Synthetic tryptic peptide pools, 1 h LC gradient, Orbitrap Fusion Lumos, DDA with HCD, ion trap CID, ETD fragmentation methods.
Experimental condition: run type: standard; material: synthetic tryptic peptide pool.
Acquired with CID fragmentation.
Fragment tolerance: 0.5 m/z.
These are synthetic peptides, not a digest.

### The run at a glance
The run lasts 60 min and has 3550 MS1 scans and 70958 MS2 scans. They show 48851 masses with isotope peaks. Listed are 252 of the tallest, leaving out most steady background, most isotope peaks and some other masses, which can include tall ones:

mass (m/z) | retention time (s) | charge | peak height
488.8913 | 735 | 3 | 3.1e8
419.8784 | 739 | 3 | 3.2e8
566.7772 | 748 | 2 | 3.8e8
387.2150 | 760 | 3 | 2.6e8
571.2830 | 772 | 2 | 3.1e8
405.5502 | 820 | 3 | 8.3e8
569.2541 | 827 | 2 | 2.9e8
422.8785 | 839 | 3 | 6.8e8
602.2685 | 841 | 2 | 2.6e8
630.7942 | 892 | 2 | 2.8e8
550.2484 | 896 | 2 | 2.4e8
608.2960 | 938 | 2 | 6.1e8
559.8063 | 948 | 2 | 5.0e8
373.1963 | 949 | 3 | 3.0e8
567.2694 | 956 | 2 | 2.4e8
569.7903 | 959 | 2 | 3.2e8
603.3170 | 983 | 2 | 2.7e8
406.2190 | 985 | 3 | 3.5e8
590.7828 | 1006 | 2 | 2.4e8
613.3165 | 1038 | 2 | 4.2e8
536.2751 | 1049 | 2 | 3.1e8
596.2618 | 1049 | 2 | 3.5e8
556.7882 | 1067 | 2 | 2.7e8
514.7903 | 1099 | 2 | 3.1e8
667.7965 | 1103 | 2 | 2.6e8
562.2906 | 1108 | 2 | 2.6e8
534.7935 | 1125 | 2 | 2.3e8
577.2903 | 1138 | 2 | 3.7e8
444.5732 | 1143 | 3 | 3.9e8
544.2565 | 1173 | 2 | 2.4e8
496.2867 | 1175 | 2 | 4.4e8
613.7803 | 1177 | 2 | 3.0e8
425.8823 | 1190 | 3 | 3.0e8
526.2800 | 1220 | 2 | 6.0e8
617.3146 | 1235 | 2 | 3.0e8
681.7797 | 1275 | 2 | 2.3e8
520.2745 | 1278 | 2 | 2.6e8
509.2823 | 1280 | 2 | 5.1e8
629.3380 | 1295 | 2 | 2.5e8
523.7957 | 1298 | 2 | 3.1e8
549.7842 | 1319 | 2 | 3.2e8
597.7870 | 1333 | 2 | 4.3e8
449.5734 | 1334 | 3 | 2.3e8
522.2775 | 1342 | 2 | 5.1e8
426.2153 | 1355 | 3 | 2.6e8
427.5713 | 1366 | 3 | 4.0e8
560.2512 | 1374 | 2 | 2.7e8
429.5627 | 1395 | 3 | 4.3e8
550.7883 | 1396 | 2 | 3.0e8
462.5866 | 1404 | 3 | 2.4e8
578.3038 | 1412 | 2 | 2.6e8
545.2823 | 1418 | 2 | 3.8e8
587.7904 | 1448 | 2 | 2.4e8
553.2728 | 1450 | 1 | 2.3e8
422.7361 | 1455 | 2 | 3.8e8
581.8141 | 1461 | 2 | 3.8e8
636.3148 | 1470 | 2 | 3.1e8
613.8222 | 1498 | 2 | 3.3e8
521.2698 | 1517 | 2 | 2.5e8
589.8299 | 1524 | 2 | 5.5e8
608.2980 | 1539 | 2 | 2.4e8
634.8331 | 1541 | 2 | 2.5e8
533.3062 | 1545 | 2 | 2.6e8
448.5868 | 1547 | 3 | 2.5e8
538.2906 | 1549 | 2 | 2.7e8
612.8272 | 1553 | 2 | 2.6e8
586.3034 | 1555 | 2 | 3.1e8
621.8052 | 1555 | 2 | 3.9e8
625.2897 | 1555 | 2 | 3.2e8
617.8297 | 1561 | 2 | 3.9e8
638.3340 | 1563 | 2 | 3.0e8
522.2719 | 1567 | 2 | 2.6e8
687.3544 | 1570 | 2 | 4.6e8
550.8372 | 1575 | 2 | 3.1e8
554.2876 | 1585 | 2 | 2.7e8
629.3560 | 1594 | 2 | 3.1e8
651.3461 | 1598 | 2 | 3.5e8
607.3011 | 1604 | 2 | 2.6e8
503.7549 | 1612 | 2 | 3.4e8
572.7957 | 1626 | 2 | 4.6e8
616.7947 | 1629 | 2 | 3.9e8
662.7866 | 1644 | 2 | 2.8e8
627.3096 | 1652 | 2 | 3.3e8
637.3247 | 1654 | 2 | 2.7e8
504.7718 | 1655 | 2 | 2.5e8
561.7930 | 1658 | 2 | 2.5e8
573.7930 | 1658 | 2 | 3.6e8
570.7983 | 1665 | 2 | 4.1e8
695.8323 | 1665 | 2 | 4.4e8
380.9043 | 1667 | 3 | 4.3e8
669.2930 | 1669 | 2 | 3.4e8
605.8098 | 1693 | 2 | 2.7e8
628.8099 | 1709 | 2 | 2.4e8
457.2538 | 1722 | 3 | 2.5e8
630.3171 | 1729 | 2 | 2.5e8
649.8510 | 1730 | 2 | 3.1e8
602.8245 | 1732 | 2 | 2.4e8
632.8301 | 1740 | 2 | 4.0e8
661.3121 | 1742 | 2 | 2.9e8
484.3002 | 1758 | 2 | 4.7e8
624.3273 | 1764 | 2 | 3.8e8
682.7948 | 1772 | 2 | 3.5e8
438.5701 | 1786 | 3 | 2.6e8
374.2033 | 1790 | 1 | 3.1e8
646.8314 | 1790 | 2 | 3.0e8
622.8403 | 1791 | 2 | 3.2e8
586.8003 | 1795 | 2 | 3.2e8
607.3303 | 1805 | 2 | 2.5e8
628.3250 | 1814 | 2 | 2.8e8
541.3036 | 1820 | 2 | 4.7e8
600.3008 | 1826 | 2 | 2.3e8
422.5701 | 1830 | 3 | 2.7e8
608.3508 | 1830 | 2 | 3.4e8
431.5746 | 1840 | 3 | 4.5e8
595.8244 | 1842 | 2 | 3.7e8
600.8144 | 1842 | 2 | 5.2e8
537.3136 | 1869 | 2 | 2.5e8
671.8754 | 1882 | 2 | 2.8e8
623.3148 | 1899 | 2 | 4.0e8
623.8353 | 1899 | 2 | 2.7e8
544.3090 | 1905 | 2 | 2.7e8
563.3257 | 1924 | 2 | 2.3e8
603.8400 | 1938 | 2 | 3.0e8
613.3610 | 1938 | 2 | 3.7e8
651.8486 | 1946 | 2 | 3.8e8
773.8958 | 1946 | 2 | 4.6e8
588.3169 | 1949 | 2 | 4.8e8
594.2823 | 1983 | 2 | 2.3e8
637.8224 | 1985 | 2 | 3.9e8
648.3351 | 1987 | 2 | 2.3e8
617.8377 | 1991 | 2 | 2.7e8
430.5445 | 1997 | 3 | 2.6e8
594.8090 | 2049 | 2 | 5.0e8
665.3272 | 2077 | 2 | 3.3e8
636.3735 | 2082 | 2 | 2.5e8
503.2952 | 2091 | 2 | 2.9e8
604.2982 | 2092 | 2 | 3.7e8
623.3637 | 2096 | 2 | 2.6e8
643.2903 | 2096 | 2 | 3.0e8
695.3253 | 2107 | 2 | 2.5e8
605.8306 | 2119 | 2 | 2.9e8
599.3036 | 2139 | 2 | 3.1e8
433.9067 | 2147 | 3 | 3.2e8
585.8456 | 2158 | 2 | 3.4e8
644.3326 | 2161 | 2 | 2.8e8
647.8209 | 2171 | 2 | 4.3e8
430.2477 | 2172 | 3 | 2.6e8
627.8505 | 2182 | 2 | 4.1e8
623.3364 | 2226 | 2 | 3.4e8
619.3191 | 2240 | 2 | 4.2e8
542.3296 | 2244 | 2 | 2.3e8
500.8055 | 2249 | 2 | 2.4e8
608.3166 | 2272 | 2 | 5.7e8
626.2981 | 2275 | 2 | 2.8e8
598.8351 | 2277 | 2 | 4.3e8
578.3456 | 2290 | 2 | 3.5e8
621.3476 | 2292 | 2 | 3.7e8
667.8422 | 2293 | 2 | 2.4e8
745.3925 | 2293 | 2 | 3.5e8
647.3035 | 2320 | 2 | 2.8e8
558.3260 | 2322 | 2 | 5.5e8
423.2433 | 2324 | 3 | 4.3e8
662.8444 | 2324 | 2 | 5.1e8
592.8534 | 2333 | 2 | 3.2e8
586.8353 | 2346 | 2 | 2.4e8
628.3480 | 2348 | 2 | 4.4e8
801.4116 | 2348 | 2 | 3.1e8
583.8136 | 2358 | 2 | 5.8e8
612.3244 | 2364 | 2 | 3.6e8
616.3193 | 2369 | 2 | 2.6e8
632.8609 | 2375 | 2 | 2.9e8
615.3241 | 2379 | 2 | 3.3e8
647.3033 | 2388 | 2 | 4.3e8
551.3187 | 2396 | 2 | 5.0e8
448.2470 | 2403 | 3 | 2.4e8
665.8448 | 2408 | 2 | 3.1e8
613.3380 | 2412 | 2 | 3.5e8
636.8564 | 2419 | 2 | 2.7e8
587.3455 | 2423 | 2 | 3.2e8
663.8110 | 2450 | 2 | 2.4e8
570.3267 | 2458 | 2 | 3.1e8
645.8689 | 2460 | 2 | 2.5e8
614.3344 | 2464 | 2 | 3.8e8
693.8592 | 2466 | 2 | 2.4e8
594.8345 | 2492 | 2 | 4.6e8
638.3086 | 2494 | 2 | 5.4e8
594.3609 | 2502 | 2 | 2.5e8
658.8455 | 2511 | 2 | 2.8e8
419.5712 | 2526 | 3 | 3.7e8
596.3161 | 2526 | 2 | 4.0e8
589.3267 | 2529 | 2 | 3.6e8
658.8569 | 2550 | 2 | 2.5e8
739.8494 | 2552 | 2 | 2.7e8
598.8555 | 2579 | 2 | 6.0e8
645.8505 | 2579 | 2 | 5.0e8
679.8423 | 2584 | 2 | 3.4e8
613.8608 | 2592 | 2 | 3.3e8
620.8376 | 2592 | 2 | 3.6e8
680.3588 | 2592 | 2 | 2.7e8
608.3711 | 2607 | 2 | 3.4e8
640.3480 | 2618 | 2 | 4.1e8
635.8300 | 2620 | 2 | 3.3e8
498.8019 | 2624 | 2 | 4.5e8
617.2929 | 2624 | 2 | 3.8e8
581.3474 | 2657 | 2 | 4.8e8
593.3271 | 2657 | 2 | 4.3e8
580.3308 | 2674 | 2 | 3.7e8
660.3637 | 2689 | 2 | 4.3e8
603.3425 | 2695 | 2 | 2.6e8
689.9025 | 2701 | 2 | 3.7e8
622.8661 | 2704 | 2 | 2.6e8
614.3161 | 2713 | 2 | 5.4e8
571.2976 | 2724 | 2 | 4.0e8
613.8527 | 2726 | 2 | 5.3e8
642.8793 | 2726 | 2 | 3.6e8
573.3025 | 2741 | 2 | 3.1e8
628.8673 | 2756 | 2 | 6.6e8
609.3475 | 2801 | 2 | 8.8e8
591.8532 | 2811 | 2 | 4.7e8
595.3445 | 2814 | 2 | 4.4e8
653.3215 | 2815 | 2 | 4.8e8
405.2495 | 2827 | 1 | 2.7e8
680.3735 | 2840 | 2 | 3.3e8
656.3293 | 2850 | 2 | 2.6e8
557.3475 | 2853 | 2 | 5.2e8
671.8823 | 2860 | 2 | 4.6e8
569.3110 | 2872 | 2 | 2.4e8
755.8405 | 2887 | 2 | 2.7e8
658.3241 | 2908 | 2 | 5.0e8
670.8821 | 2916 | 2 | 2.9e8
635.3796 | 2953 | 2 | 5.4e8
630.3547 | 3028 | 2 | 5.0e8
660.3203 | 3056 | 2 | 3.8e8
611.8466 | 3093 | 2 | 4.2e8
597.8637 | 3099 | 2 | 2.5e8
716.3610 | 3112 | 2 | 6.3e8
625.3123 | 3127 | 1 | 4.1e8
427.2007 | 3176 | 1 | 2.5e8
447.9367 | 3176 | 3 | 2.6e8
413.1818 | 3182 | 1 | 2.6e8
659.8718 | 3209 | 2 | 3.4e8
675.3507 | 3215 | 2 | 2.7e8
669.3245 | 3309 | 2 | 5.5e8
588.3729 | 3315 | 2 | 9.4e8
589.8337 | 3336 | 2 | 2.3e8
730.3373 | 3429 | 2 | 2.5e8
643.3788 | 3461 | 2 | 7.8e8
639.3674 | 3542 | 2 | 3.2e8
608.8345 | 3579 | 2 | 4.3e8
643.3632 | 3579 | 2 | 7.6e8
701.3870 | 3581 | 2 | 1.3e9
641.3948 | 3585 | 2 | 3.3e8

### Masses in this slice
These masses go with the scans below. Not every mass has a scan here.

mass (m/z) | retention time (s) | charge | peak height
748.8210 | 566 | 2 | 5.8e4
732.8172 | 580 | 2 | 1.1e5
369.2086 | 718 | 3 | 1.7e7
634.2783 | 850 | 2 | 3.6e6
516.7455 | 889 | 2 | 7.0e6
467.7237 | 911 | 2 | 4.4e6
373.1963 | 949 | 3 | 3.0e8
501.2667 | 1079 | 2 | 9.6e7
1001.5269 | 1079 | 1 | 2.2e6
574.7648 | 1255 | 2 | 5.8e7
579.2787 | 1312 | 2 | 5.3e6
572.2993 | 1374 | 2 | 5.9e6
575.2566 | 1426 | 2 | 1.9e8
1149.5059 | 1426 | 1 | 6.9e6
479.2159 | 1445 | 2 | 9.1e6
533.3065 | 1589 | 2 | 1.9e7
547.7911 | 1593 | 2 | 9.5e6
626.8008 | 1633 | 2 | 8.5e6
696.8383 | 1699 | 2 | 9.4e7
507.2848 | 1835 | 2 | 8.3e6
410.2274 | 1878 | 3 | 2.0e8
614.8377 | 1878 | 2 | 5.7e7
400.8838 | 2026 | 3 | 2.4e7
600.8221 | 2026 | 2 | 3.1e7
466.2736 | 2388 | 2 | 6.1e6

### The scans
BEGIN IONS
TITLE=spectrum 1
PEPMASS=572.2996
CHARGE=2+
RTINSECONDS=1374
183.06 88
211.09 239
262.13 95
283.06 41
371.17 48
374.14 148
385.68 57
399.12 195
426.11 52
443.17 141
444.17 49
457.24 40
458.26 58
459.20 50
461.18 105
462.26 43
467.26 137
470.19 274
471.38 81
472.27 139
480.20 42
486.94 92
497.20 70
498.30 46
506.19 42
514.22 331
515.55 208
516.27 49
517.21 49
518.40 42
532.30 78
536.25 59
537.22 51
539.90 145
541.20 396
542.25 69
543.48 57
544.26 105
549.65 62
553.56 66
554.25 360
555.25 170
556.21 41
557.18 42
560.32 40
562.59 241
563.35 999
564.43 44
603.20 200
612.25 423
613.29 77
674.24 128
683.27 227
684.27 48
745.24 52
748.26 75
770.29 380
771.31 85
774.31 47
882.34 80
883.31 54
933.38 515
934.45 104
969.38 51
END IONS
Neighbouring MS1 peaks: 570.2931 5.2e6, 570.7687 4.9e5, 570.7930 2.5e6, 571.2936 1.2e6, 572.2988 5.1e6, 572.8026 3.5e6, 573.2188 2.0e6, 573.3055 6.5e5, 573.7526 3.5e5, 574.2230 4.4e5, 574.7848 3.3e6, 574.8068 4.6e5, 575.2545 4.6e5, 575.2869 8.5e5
Proposed peptide: (+26.02)-LAYSAAAAHSR
Confidence: 80%
Matched peaks:
m/z 563.35: precursor-H2O++
m/z 933.38: y9
m/z 612.25: y6
m/z 541.20: y5
m/z 770.29: y8
m/z 514.22: b5-H2O
m/z 470.19: y4
m/z 211.09: b2
m/z 683.27: y7
m/z 603.20: b6
m/z 399.12: y3
m/z 374.14: b3
m/z 443.17: b4-H2O
m/z 467.26: y9++
m/z 674.24: b7
m/z 461.18: b4
m/z 934.45: y9 isotope
m/z 262.13: y2
m/z 183.06: a2
m/z 771.31: y8 isotope
m/z 471.38: y4 isotope
m/z 882.34: b9
m/z 532.30: b5
m/z 613.29: y6 isotope
m/z 542.25: y5 isotope
m/z 385.68: y8++
m/z 883.31: b9 isotope
m/z 745.24: b8
m/z 969.38: b10
m/z 684.27: y7 isotope
m/z 462.26: b4 isotope

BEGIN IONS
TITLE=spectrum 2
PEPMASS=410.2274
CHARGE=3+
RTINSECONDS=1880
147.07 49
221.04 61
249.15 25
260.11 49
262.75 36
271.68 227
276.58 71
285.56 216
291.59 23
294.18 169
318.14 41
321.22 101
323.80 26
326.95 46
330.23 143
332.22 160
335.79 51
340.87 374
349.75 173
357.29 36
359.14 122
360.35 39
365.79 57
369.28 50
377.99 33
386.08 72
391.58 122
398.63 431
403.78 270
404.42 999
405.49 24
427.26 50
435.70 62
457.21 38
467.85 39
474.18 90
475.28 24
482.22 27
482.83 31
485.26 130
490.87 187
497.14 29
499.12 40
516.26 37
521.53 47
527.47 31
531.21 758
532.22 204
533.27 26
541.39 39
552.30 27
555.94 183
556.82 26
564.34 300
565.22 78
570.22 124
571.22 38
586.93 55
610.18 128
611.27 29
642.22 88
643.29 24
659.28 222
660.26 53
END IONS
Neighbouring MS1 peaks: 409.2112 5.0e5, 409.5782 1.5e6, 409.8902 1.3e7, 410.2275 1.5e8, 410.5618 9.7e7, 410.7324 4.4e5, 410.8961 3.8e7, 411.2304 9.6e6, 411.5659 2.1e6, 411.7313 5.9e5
Proposed peptide: TFHLAQGDVLK
Confidence: 99%
Matched peaks:
m/z 404.42: precursor-H2O+++
m/z 531.21: y5
m/z 340.87: b6-H2O++
m/z 564.34: y10++
m/z 659.28: y6
m/z 285.56: b5++
m/z 532.22: y5 isotope
m/z 490.87: y9++
m/z 349.75: b6++
m/z 330.23: y6++
m/z 485.26: b9++
m/z 570.22: b5
m/z 359.14: y3
m/z 321.22: y6-H2O++
m/z 474.18: y4
m/z 642.22: y6-NH3
m/z 386.08: b3
m/z 221.04: a2
m/z 660.26: y6 isotope
m/z 260.11: y2
m/z 147.07: y1
m/z 499.12: b4
m/z 571.22: b5 isotope
m/z 457.21: y4-NH3
m/z 643.29: y6-NH3 isotope
m/z 475.28: y4 isotope

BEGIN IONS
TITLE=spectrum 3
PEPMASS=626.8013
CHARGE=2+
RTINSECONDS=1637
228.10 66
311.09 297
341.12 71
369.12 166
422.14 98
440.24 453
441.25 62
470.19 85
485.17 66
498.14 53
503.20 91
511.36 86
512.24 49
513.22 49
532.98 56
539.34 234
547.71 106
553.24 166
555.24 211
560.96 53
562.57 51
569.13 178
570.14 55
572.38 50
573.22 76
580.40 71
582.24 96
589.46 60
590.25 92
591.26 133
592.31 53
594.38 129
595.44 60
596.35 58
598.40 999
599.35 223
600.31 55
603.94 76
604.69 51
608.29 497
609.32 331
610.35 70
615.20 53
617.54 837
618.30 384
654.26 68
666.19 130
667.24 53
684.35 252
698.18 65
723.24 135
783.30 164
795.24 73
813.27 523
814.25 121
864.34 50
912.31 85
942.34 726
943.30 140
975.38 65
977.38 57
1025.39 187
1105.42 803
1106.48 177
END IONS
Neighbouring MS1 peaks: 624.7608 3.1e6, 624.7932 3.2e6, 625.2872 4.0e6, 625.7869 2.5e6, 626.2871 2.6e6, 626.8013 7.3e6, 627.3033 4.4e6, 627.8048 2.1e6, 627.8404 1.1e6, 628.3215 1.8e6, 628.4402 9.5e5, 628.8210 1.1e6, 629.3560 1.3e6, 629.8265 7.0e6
Proposed peptide: VKIVDEEEYE
Confidence: 99%
Matched peaks:
m/z 617.54: precursor-H2O++
m/z 1105.42: b9
m/z 942.34: b8
m/z 813.27: y6
m/z 440.24: b4
m/z 311.09: y2
m/z 684.35: b6
m/z 555.24: b5
m/z 1025.39: y8
m/z 569.13: y4
m/z 1106.48: b9 isotope
m/z 553.24: b9++
m/z 943.30: b8 isotope
m/z 814.25: y6 isotope
m/z 422.14: y3-H2O or b4-H2O
m/z 912.31: y7
m/z 795.24: y6-H2O
m/z 341.12: b3
m/z 228.10: b2
m/z 698.18: y5
m/z 441.25: b4 isotope
m/z 570.14: y4 isotope

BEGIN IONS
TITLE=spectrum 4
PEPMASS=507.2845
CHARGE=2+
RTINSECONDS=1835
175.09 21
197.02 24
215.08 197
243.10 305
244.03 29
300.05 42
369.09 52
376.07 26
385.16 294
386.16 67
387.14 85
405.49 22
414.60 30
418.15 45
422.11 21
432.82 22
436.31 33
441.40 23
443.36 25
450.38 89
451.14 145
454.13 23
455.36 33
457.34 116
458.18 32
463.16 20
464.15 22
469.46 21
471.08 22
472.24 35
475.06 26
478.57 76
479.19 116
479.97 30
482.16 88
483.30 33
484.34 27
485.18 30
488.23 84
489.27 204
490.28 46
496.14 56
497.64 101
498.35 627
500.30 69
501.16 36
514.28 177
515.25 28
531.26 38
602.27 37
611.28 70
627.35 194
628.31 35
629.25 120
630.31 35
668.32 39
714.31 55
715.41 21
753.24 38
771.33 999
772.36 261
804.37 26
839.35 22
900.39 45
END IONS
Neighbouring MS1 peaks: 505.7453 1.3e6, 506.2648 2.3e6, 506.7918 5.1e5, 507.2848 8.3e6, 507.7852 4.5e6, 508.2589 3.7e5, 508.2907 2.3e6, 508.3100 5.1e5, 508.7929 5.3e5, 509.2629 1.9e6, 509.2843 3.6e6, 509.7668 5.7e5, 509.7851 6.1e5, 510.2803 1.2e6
Proposed peptide: LEGSLEPLR
Confidence: 99%
Matched peaks:
m/z 771.33: y7
m/z 498.35: precursor-H2O++
m/z 243.10: b2
m/z 385.16: y3
m/z 772.36: y7 isotope
m/z 215.08: a2
m/z 627.35: y5
m/z 514.28: y4
m/z 629.25: b6
m/z 482.16: b5-H2O
m/z 387.14: b4
m/z 611.28: b6-H2O
m/z 500.30: b5
m/z 714.31: y6
m/z 369.09: b4-H2O
m/z 900.39: y8
m/z 300.05: b3
m/z 630.31: b6 isotope
m/z 628.31: y5 isotope
m/z 472.24: a5
m/z 483.30: b5-H2O isotope
m/z 515.25: y4 isotope
m/z 839.35: b8
m/z 175.09: y1
m/z 715.41: y6 isotope

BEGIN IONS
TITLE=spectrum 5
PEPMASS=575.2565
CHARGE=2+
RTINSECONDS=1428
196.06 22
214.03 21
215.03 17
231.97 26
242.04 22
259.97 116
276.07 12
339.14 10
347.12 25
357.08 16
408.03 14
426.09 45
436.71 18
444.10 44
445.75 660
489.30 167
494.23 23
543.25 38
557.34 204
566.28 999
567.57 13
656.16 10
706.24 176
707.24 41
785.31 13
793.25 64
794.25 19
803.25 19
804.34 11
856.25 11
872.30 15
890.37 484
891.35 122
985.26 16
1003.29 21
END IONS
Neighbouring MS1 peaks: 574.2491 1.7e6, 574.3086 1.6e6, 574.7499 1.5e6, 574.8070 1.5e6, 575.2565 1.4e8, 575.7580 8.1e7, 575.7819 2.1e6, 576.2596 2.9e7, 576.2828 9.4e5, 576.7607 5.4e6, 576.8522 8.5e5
Proposed peptide: N(+0.98)GSPSPDFAEK
Confidence: 98%
Matched peaks:
m/z 566.28: precursor-H2O++
m/z 445.75: y8++
m/z 890.37: y8
m/z 706.24: y6
m/z 489.30: y9++
m/z 891.35: y8 isotope
m/z 259.97: b3
m/z 793.25: y7
m/z 426.09: b5-H2O
m/z 444.10: b5
m/z 707.24: y6 isotope
m/z 231.97: a3
m/z 347.12: y3
m/z 494.23: y4
m/z 242.04: b3-H2O
m/z 1003.29: b10
m/z 794.25: y7 isotope
m/z 803.25: b8
m/z 357.08: b4
m/z 872.30: y8-H2O
m/z 276.07: y2
m/z 804.34: b8 isotope
m/z 856.25: b9-H2O
m/z 656.16: b7

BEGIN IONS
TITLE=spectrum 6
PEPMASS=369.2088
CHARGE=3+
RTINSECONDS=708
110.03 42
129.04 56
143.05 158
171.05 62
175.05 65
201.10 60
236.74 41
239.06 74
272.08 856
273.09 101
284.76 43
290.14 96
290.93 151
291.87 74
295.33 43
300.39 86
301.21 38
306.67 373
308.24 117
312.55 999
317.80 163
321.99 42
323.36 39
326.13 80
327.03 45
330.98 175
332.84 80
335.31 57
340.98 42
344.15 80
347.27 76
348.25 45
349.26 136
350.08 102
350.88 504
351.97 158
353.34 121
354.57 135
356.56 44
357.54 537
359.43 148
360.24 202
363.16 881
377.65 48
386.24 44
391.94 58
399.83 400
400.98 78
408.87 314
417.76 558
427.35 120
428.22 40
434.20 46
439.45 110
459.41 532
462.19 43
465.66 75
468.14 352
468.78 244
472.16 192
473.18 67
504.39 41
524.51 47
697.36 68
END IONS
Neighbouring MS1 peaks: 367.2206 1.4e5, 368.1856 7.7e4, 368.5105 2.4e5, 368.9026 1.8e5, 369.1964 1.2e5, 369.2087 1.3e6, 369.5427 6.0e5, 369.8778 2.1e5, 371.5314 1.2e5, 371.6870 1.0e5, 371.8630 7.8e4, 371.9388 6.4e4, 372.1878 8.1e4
Proposed peptide: GLHTPKAEPR
Confidence: 99%
Matched peaks:
m/z 312.55: y8+++
m/z 363.16: precursor-H2O+++
m/z 272.08: y2
m/z 417.76: b8++
m/z 399.83: y7++
m/z 468.14: y8++
m/z 408.87: b8-H2O++ or b4
m/z 472.16: y4
m/z 317.80: b6++
m/z 143.05: a2
m/z 349.26: y6++
m/z 353.34: b7++
m/z 308.24: b3
m/z 290.14: b3-H2O
m/z 344.15: b7-H2O++ or y9-H2O+++
m/z 697.36: y6
m/z 473.18: y4 isotope
m/z 175.05: y1
m/z 171.05: b2
m/z 110.03: imm. H

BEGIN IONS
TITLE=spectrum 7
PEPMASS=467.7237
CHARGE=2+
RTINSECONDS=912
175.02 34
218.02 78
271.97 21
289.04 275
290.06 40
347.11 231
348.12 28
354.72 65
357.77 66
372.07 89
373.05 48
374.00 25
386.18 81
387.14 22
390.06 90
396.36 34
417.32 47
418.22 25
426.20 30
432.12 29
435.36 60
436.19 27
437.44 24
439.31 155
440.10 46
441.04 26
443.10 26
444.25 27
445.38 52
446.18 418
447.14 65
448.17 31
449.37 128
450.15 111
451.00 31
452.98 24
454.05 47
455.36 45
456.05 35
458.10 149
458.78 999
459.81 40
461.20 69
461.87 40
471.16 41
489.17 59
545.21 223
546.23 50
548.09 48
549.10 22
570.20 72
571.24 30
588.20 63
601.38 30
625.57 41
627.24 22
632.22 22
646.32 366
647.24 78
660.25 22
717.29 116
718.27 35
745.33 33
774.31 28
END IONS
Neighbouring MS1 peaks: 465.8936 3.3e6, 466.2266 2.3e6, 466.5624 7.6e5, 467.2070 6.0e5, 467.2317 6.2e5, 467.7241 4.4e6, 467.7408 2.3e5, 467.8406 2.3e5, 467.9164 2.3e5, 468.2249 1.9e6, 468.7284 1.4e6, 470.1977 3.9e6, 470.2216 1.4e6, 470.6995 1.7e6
Proposed peptide: C(+57.02)GATVVGDR
Confidence: 99%
Matched peaks:
m/z 458.78: precursor-H2O++
m/z 446.18: y4
m/z 646.32: y6
m/z 289.04: b3
m/z 347.11: y3
m/z 545.21: y5
m/z 717.29: y7
m/z 390.06: b4
m/z 372.07: b4-H2O
m/z 218.02: b2
m/z 647.24: y6 isotope
m/z 570.20: b6-H2O
m/z 447.14: y4 isotope
m/z 588.20: b6
m/z 489.17: b5
m/z 546.23: y5 isotope
m/z 471.16: b5-H2O
m/z 290.06: y2
m/z 718.27: y7 isotope
m/z 175.02: y1
m/z 571.24: b6-H2O isotope
m/z 774.31: y8
m/z 627.24: b7-H2O

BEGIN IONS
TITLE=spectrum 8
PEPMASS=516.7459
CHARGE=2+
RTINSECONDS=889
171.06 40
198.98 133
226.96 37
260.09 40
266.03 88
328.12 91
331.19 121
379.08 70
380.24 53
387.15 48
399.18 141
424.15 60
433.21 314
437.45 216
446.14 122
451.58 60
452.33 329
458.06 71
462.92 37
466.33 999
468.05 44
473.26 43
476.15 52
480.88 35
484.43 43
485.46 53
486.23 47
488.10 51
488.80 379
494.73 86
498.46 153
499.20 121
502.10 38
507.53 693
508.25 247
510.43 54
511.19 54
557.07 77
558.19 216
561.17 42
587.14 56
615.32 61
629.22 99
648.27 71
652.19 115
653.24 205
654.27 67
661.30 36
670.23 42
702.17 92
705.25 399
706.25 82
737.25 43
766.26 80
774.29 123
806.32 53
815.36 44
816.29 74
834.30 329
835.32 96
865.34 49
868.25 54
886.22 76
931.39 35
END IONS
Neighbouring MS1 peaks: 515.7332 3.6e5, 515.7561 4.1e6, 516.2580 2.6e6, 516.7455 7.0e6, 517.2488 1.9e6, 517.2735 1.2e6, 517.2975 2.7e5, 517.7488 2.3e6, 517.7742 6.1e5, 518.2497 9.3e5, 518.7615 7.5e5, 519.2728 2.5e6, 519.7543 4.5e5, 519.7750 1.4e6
Proposed peptide: PETGSDDAIK
Confidence: 98%
Matched peaks:
m/z 507.53: precursor-H2O++
m/z 705.25: y7
m/z 198.98: a2
m/z 446.14: y4
m/z 331.19: y3
m/z 702.17: b7
m/z 328.12: b3
m/z 706.25: y7 isotope
m/z 886.22: b9
m/z 648.27: y6
m/z 587.14: b6
m/z 868.25: b9-H2O
m/z 806.32: y8
m/z 561.17: y5
m/z 260.09: y2
m/z 226.96: b2

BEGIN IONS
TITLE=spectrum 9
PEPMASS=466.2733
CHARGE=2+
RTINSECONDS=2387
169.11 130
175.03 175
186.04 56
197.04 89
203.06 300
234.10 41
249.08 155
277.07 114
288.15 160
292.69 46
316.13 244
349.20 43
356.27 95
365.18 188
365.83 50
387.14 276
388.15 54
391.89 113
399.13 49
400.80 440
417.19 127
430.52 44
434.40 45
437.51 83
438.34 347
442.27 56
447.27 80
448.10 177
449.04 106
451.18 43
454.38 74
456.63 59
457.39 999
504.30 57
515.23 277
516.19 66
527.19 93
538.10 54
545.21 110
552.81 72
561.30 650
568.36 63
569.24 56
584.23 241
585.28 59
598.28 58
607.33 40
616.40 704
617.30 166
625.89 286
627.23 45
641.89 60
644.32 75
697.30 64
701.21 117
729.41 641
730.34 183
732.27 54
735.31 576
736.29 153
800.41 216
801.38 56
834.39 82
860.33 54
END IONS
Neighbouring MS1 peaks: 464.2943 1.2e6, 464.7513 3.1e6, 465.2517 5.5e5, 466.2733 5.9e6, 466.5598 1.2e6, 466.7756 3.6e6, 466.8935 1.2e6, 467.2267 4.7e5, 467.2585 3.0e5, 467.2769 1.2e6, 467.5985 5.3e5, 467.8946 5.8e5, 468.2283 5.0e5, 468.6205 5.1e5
Proposed peptide: MALTQVRL
Confidence: 99%
Matched peaks:
m/z 457.39: precursor-H2O++
m/z 616.40: y5
m/z 729.41: y6
m/z 400.80: y7++ or b7++
m/z 203.06: b2
m/z 515.23: y4
m/z 387.14: y3
m/z 316.13: b3
m/z 800.41: y7 or b7
m/z 365.18: y6++
m/z 730.34: y6 isotope
m/z 175.03: a2
m/z 617.30: y5 isotope
m/z 288.15: y2 or a3
m/z 417.19: b4
m/z 545.21: b5
m/z 527.19: b5-H2O
m/z 644.32: b6
m/z 516.19: y4 isotope
m/z 598.28: y5-H2O
m/z 388.15: y3 isotope
m/z 399.13: b4-H2O
m/z 627.23: b6-NH3

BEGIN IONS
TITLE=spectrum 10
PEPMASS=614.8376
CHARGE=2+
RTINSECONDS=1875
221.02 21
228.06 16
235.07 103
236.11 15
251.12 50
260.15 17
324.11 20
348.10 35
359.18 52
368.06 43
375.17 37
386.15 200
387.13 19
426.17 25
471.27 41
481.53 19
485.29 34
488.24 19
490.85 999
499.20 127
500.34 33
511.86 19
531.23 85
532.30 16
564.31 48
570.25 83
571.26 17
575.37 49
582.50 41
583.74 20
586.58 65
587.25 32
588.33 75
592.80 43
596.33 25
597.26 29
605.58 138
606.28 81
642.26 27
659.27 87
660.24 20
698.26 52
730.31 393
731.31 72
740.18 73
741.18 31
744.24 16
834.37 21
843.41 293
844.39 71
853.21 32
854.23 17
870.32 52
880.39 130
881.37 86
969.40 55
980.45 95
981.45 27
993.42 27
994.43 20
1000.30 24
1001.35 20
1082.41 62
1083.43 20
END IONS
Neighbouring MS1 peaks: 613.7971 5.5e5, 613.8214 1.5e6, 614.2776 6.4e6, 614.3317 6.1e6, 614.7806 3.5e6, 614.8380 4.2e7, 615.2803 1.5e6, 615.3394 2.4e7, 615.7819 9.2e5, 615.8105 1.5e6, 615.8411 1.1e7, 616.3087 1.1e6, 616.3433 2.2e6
Same neutral mass as scan 2, at another charge and at about the same time. Shared peaks include scan 2's b4, b5, y2, y3, y5, y6, y9++ and y10++.
Proposed peptide: TFHLAQGDVLK
Confidence: 99%
Matched peaks:
m/z 490.85: y9++
m/z 730.31: y7
m/z 843.41: y8
m/z 386.15: b3
m/z 605.58: precursor-H2O++
m/z 499.20: b4
m/z 980.45: y9
m/z 659.27: y6
m/z 531.23: y5
m/z 570.25: b5
m/z 731.31: y7 isotope
m/z 844.39: y8 isotope
m/z 1082.41: b10
m/z 969.40: b9
m/z 870.32: b8
m/z 698.26: b6
m/z 359.18: y3
m/z 564.31: y10++
m/z 368.06: b3-H2O
m/z 471.27: a4
m/z 500.34: b4 isotope
m/z 853.21: b8-NH3
m/z 642.26: y6-NH3
m/z 981.45: y9 isotope
m/z 221.02: a2
m/z 1083.43: b10 isotope
m/z 660.24: y6 isotope
m/z 387.13: b3 isotope
m/z 854.23: b8-NH3 isotope
m/z 260.15: y2
m/z 571.26: b5 isotope
m/z 532.30: y5 isotope

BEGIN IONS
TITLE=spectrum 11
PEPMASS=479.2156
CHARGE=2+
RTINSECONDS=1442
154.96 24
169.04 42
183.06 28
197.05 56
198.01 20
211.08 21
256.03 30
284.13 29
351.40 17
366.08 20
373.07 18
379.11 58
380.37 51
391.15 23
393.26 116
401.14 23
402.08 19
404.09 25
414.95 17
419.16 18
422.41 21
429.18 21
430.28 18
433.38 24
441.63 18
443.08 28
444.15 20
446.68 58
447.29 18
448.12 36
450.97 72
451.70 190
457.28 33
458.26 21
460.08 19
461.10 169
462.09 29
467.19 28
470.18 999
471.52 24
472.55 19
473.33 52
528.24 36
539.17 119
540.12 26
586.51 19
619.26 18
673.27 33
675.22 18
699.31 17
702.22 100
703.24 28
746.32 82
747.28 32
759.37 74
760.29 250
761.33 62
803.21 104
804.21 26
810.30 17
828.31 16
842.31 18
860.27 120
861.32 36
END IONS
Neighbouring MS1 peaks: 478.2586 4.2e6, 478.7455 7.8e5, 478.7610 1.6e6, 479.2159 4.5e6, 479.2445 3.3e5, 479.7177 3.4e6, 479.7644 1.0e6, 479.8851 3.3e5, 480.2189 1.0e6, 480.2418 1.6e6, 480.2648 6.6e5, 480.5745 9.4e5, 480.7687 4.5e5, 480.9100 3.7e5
Proposed peptide: PGTYC(+57.02)FGR
Confidence: 95%
Matched peaks:
m/z 470.18: precursor-H2O++
m/z 860.27: y7
m/z 539.17: y4
m/z 393.26: y6-H2O++
m/z 803.21: y6
m/z 702.22: y5
m/z 379.11: y3
m/z 861.32: y7 isotope
m/z 256.03: b3
m/z 703.24: y5 isotope
m/z 804.21: y6 isotope
m/z 540.12: y4 isotope
m/z 154.96: b2
m/z 401.14: b4-H2O
m/z 391.15: a4
m/z 419.16: b4

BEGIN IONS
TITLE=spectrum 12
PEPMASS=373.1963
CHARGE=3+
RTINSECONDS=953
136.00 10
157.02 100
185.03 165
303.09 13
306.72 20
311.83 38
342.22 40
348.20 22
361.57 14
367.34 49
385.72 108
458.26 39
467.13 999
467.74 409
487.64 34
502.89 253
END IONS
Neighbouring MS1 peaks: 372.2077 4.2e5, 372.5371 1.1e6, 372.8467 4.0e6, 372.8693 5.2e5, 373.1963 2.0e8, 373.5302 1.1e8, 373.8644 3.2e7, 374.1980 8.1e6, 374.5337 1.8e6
Proposed peptide: LAYSAAAAHSR
Confidence: 99%
Matched peaks:
m/z 467.13: y9++
m/z 502.89: y10++
m/z 185.03: b2
m/z 385.72: y8++
m/z 157.02: y1-H2O or a2
m/z 367.34: precursor-H2O+++
m/z 342.22: y7++
m/z 458.26: y9-H2O++
m/z 311.83: y9+++
m/z 348.20: b3
m/z 306.72: y6++
m/z 136.00: imm. Y

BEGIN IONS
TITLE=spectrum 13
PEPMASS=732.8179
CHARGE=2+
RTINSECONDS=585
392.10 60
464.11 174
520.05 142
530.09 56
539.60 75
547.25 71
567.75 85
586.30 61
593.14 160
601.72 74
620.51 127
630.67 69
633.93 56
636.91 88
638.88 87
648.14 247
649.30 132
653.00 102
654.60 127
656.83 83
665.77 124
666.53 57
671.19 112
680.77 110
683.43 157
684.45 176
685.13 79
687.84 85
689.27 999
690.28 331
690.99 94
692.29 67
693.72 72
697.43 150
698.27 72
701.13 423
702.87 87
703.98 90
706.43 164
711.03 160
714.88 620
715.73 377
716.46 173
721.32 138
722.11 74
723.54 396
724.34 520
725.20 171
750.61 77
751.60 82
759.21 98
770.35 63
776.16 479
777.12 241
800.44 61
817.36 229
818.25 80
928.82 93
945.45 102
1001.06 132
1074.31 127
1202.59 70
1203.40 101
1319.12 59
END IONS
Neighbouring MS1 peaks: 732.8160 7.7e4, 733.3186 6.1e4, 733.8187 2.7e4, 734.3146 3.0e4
Proposed peptide: MMQEQQPQSTEK
Confidence: 90%
Matched peaks:
m/z 689.27: y6
m/z 776.16: b6
m/z 723.54: precursor-H2O++
m/z 690.28: y6 isotope
m/z 648.14: b5
m/z 777.12: b6 isotope
m/z 817.36: y7
m/z 464.11: y4
m/z 520.05: b4
m/z 649.30: b5 isotope
m/z 1074.31: y9
m/z 671.19: y6-H2O
m/z 945.45: y8
m/z 759.21: b6-NH3
m/z 818.25: y7 isotope
m/z 601.72: y10++
m/z 1202.59: y10

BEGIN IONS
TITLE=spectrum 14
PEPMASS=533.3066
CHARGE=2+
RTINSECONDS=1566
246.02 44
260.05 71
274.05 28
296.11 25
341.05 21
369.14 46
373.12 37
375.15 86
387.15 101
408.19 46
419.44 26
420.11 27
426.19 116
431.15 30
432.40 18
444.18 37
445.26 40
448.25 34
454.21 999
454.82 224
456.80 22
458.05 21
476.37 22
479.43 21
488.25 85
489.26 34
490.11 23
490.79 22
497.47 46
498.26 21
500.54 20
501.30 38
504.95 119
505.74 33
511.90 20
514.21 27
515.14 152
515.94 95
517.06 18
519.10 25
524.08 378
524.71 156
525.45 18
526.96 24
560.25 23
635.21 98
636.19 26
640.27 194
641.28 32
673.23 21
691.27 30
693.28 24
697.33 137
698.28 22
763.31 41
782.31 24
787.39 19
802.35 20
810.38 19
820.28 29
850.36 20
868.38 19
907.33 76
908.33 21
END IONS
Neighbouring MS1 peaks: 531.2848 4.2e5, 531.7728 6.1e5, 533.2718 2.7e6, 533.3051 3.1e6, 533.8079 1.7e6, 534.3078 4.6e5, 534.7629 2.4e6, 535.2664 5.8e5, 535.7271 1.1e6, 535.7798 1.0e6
Proposed peptide: SAPLGPVAPTR
Confidence: 99%
Matched peaks:
m/z 454.21: y9++
m/z 524.08: precursor-H2O++
m/z 640.27: y6
m/z 697.33: y7
m/z 426.19: b5
m/z 369.14: b4
m/z 408.19: b5-H2O
m/z 444.18: y4
m/z 373.12: y3
m/z 641.28: y6 isotope
m/z 693.28: b8
m/z 698.28: y7 isotope
m/z 341.05: a4

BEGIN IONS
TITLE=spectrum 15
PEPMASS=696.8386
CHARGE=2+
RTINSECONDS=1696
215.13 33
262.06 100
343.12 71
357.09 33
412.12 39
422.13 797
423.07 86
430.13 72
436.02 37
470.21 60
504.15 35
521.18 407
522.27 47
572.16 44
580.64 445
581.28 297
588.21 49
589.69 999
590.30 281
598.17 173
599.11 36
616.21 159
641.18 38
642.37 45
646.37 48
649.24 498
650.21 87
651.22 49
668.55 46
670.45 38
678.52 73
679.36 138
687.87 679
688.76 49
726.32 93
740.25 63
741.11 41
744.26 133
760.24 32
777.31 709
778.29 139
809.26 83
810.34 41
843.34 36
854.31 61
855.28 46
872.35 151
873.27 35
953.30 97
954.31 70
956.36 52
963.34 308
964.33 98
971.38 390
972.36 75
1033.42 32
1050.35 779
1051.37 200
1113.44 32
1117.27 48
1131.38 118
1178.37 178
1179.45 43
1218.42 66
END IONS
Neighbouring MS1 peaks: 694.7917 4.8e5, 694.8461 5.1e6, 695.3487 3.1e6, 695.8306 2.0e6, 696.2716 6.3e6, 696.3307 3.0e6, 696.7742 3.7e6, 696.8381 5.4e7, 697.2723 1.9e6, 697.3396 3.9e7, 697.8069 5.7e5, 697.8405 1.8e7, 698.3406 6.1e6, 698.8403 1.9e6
Proposed peptide: TLQSWQQVC(+57.02)SR
Confidence: 99%
Matched peaks:
m/z 589.69: y9++
m/z 422.13: y3
m/z 1050.35: y8
m/z 777.31: y6
m/z 687.87: precursor-H2O++
m/z 649.24: y5
m/z 580.64: y9-H2O++
m/z 521.18: y4
m/z 971.38: b8
m/z 963.34: y7
m/z 1051.37: y8 isotope
m/z 1178.37: y9
m/z 598.17: b5-H2O
m/z 616.21: b5
m/z 872.35: b7
m/z 778.29: y6 isotope
m/z 744.26: b6
m/z 1131.38: b9
m/z 262.06: y2
m/z 964.33: y7 isotope
m/z 953.30: b8-H2O
m/z 726.32: b6-H2O
m/z 650.21: y5 isotope
m/z 423.07: y3 isotope
m/z 972.36: b8 isotope
m/z 430.13: b4
m/z 343.12: b3
m/z 1218.42: b10
m/z 854.31: b7-H2O
m/z 588.21: a5
m/z 646.37: y10++
m/z 522.27: y4 isotope
m/z 1179.45: y9 isotope
m/z 412.12: b4-H2O
m/z 873.27: b7 isotope
m/z 504.15: y4-NH3
m/z 215.13: b2
m/z 1113.44: b9-H2O
m/z 1033.42: y8-NH3
m/z 760.24: y6-NH3

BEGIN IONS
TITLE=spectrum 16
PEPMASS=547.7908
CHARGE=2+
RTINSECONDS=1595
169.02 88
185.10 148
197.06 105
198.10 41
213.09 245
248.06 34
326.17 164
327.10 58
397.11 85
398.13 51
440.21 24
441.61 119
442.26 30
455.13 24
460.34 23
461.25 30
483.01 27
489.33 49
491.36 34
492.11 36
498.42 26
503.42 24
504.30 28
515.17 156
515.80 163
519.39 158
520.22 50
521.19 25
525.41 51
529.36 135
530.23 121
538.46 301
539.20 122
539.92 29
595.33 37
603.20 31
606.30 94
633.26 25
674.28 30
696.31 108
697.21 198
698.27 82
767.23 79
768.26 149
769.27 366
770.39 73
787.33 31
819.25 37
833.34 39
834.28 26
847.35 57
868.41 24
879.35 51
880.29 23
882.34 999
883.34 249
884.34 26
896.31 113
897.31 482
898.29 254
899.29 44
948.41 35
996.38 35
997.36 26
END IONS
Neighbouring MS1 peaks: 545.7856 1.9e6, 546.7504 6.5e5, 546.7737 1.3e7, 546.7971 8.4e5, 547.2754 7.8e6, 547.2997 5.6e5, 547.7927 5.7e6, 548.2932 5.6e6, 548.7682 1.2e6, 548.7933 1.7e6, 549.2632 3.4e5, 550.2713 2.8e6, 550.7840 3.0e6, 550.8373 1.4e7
Proposed peptide: LVIYNEDTK
Confidence: 99%
Matched peaks:
m/z 882.34: y7
m/z 769.27: y6
m/z 538.46: precursor-H2O++
m/z 883.34: y7 isotope
m/z 213.09: b2
m/z 326.17: b3
m/z 185.10: a2
m/z 441.61: y7++
m/z 606.30: y5
m/z 770.39: y6 isotope
m/z 847.35: b7
m/z 489.33: b4
m/z 492.11: y4
m/z 948.41: b8
m/z 248.06: y2
m/z 603.20: b5
m/z 461.25: a4

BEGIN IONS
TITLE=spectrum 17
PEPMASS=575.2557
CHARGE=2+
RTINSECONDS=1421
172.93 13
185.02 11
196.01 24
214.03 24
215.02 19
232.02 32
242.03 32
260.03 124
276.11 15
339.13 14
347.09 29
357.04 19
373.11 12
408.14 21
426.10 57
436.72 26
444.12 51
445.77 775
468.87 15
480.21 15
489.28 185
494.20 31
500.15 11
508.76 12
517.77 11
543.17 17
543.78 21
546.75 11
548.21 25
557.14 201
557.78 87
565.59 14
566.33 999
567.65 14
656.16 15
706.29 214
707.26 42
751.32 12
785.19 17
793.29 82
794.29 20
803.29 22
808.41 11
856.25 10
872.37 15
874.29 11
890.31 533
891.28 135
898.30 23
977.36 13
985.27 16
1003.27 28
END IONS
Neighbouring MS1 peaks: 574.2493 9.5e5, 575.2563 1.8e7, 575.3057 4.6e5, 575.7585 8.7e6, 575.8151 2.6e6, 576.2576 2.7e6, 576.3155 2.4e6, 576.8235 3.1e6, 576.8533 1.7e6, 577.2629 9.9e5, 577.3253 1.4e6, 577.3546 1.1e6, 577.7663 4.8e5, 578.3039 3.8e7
The same precursor as scan 5 and at about the same time. Recurring here: scan 5's y2, y3, y4, y6, y7, y8, y8++ and y9++.
Proposed peptide: N(+0.98)GSPSPDFAEK
Confidence: 99%
Matched peaks:
m/z 566.33: precursor-H2O++
m/z 445.77: y8++
m/z 890.31: y8
m/z 706.29: y6
m/z 489.28: y9++
m/z 891.28: y8 isotope
m/z 260.03: b3
m/z 793.29: y7
m/z 426.10: b5-H2O
m/z 444.12: b5
m/z 707.26: y6 isotope
m/z 242.03: b3-H2O
m/z 232.02: a3
m/z 494.20: y4
m/z 347.09: y3
m/z 1003.27: b10
m/z 436.72: y8-H2O++
m/z 803.29: b8
m/z 794.29: y7 isotope
m/z 276.11: y2

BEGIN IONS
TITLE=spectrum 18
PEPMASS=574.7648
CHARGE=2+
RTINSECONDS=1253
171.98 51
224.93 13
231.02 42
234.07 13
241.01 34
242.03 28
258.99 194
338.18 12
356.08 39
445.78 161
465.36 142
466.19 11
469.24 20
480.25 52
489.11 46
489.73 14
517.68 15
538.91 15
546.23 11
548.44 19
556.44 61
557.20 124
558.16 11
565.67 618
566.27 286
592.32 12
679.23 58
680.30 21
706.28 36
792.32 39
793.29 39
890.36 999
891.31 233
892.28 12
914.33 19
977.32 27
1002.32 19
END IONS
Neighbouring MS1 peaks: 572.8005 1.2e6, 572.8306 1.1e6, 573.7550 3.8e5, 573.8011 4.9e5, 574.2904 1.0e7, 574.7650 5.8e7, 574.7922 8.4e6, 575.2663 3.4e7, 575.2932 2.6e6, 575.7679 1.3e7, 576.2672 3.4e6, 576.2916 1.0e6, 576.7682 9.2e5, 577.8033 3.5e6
Relative to scan 17, the neutral mass is about 0.98 Da lighter. Recurring here: that scan's y6, y8, y8++ and y9++.
Proposed peptide: NGSPSPDFAEK
Confidence: 99%
Matched peaks:
m/z 890.36: y8
m/z 565.67: precursor-H2O++
m/z 891.31: y8 isotope
m/z 258.99: b3
m/z 445.78: y8++
m/z 480.25: y9-H2O++
m/z 171.98: b2
m/z 489.11: y9++
m/z 231.02: a3
m/z 356.08: b4
m/z 706.28: y6
m/z 241.01: b3-H2O
m/z 977.32: y9
m/z 1002.32: b10

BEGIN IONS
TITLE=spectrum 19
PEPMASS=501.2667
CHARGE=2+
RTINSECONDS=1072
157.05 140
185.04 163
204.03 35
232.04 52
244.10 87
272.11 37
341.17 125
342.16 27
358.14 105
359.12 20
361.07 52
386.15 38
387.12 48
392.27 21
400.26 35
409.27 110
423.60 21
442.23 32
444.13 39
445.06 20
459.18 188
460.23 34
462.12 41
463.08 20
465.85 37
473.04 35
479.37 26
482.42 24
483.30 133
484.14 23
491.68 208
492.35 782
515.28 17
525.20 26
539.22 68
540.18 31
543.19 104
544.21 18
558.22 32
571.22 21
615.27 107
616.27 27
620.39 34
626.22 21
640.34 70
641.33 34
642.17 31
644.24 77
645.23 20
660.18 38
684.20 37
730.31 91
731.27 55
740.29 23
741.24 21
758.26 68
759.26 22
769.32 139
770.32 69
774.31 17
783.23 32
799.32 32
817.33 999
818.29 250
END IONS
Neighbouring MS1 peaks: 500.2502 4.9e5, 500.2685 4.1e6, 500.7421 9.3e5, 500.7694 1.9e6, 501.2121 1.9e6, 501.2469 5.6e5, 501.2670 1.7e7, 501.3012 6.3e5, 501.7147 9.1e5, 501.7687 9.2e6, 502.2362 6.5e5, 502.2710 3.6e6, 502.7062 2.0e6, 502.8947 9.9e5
Proposed peptide: AISDGVTNPK
Confidence: 99%
Matched peaks:
m/z 817.33: y8
m/z 492.35: precursor-H2O++
m/z 818.29: y8 isotope
m/z 459.18: y4
m/z 185.04: b2
m/z 157.05: a2
m/z 341.17: y3-NH3
m/z 409.27: y8++
m/z 615.27: y6
m/z 358.14: y3
m/z 543.19: b6
m/z 730.31: y7
m/z 244.10: y2 or a3
m/z 644.24: b7
m/z 758.26: b8
m/z 731.27: y7 isotope
m/z 387.12: b4
m/z 444.13: b5
m/z 272.11: b3
m/z 460.23: y4 isotope
m/z 558.22: y5
m/z 442.23: y4-NH3
m/z 799.32: y8-H2O
m/z 525.20: b6-H2O
m/z 740.29: b8-H2O
m/z 759.26: b8 isotope
m/z 626.22: b7-H2O
m/z 645.23: b7 isotope
m/z 544.21: b6 isotope

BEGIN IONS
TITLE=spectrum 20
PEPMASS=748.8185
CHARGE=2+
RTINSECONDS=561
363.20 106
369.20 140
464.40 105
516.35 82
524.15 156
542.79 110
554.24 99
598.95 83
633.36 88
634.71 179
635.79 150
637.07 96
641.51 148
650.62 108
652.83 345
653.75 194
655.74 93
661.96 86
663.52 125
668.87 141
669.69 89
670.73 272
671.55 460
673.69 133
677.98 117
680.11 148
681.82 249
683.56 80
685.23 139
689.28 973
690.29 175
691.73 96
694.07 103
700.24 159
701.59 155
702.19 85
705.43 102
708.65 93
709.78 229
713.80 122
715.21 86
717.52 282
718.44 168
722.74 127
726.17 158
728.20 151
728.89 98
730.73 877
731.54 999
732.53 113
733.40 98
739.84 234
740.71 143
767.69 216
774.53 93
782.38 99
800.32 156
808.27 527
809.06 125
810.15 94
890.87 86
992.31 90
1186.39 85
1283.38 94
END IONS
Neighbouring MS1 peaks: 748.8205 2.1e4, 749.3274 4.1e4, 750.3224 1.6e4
Compared with scan 13, the neutral mass is about 32.00 Da heavier. The peaks in common include scan 13's y6. Shifted by that mass: scan 13's b5 to 680.11, b6 to 808.27.
Proposed peptide: M(+15.99)M(+15.99)QEQQPQSTEK
Confidence: 85%
Matched peaks:
m/z 689.28: y6
m/z 808.27: b6
m/z 739.84: precursor-H2O++
m/z 690.29: y6 isotope
m/z 524.15: a4
m/z 800.32: y7-NH3
m/z 680.11: b5
m/z 464.40: y4 or y8-H2O++

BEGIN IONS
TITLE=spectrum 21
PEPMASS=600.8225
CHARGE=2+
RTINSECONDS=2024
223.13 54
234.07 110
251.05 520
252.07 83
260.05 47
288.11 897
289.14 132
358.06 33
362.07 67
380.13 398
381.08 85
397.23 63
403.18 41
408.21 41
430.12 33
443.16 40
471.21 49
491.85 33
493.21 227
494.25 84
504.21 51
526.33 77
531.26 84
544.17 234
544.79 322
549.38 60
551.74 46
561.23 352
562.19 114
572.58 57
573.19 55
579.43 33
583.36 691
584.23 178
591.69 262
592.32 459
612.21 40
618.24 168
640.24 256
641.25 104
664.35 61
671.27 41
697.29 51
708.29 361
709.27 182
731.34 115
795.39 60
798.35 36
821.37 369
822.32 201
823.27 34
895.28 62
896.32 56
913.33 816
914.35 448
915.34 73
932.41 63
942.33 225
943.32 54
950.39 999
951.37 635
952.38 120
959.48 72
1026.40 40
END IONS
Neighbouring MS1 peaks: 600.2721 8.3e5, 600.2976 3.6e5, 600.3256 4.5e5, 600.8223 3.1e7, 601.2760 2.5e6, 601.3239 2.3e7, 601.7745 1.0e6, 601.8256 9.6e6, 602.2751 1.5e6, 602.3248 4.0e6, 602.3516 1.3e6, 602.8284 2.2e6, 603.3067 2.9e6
Proposed peptide: LHELFGTDIR
Confidence: 99%
Matched peaks:
m/z 950.39: y8
m/z 288.11: y2
m/z 913.33: b8
m/z 951.37: y8 isotope
m/z 251.05: b2
m/z 914.35: b8 isotope
m/z 380.13: b3
m/z 821.37: y7
m/z 708.29: y6
m/z 561.23: y5
m/z 591.69: precursor-H2O++
m/z 640.24: b5
m/z 544.17: y5-NH3 or y9++
m/z 493.21: b4
m/z 822.32: y7 isotope
m/z 709.27: y6 isotope
m/z 562.19: y5 isotope
m/z 234.07: b2-NH3
m/z 641.25: b5 isotope
m/z 381.08: b3 isotope
m/z 494.25: b4 isotope
m/z 362.07: b3-H2O
m/z 932.41: y8-H2O
m/z 895.28: b8-H2O
m/z 223.13: a2
m/z 697.29: b6
m/z 504.21: y4
m/z 403.18: y3
m/z 1026.40: b9
m/z 798.35: b7

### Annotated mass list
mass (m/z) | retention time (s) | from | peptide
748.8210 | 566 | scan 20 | M(+15.99)M(+15.99)QEQQPQSTEK
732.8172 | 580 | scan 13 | MMQEQQPQSTEK
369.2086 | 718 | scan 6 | GLHTPKAEPR
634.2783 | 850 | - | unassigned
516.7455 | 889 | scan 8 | PETGSDDAIK
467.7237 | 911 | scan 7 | C(+57.02)GATVVGDR
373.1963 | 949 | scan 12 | LAYSAAAAHSR
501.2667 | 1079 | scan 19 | AISDGVTNPK
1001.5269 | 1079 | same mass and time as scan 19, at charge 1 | AISDGVTNPK
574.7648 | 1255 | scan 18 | NGSPSPDFAEK
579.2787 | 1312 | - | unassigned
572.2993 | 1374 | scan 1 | (+26.02)-LAYSAAAAHSR (uncertain)
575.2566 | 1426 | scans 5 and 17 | N(+0.98)GSPSPDFAEK
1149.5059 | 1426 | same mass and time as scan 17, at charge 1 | N(+0.98)GSPSPDFAEK
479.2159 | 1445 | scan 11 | PGTYC(+57.02)FGR
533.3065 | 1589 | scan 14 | SAPLGPVAPTR
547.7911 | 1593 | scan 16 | LVIYNEDTK
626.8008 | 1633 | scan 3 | VKIVDEEEYE
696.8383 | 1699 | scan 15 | TLQSWQQVC(+57.02)SR
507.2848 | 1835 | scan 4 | LEGSLEPLR
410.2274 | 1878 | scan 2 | TFHLAQGDVLK
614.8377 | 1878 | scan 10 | TFHLAQGDVLK
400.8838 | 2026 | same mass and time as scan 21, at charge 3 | LHELFGTDIR
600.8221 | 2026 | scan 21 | LHELFGTDIR
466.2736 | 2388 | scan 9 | MALTQVRL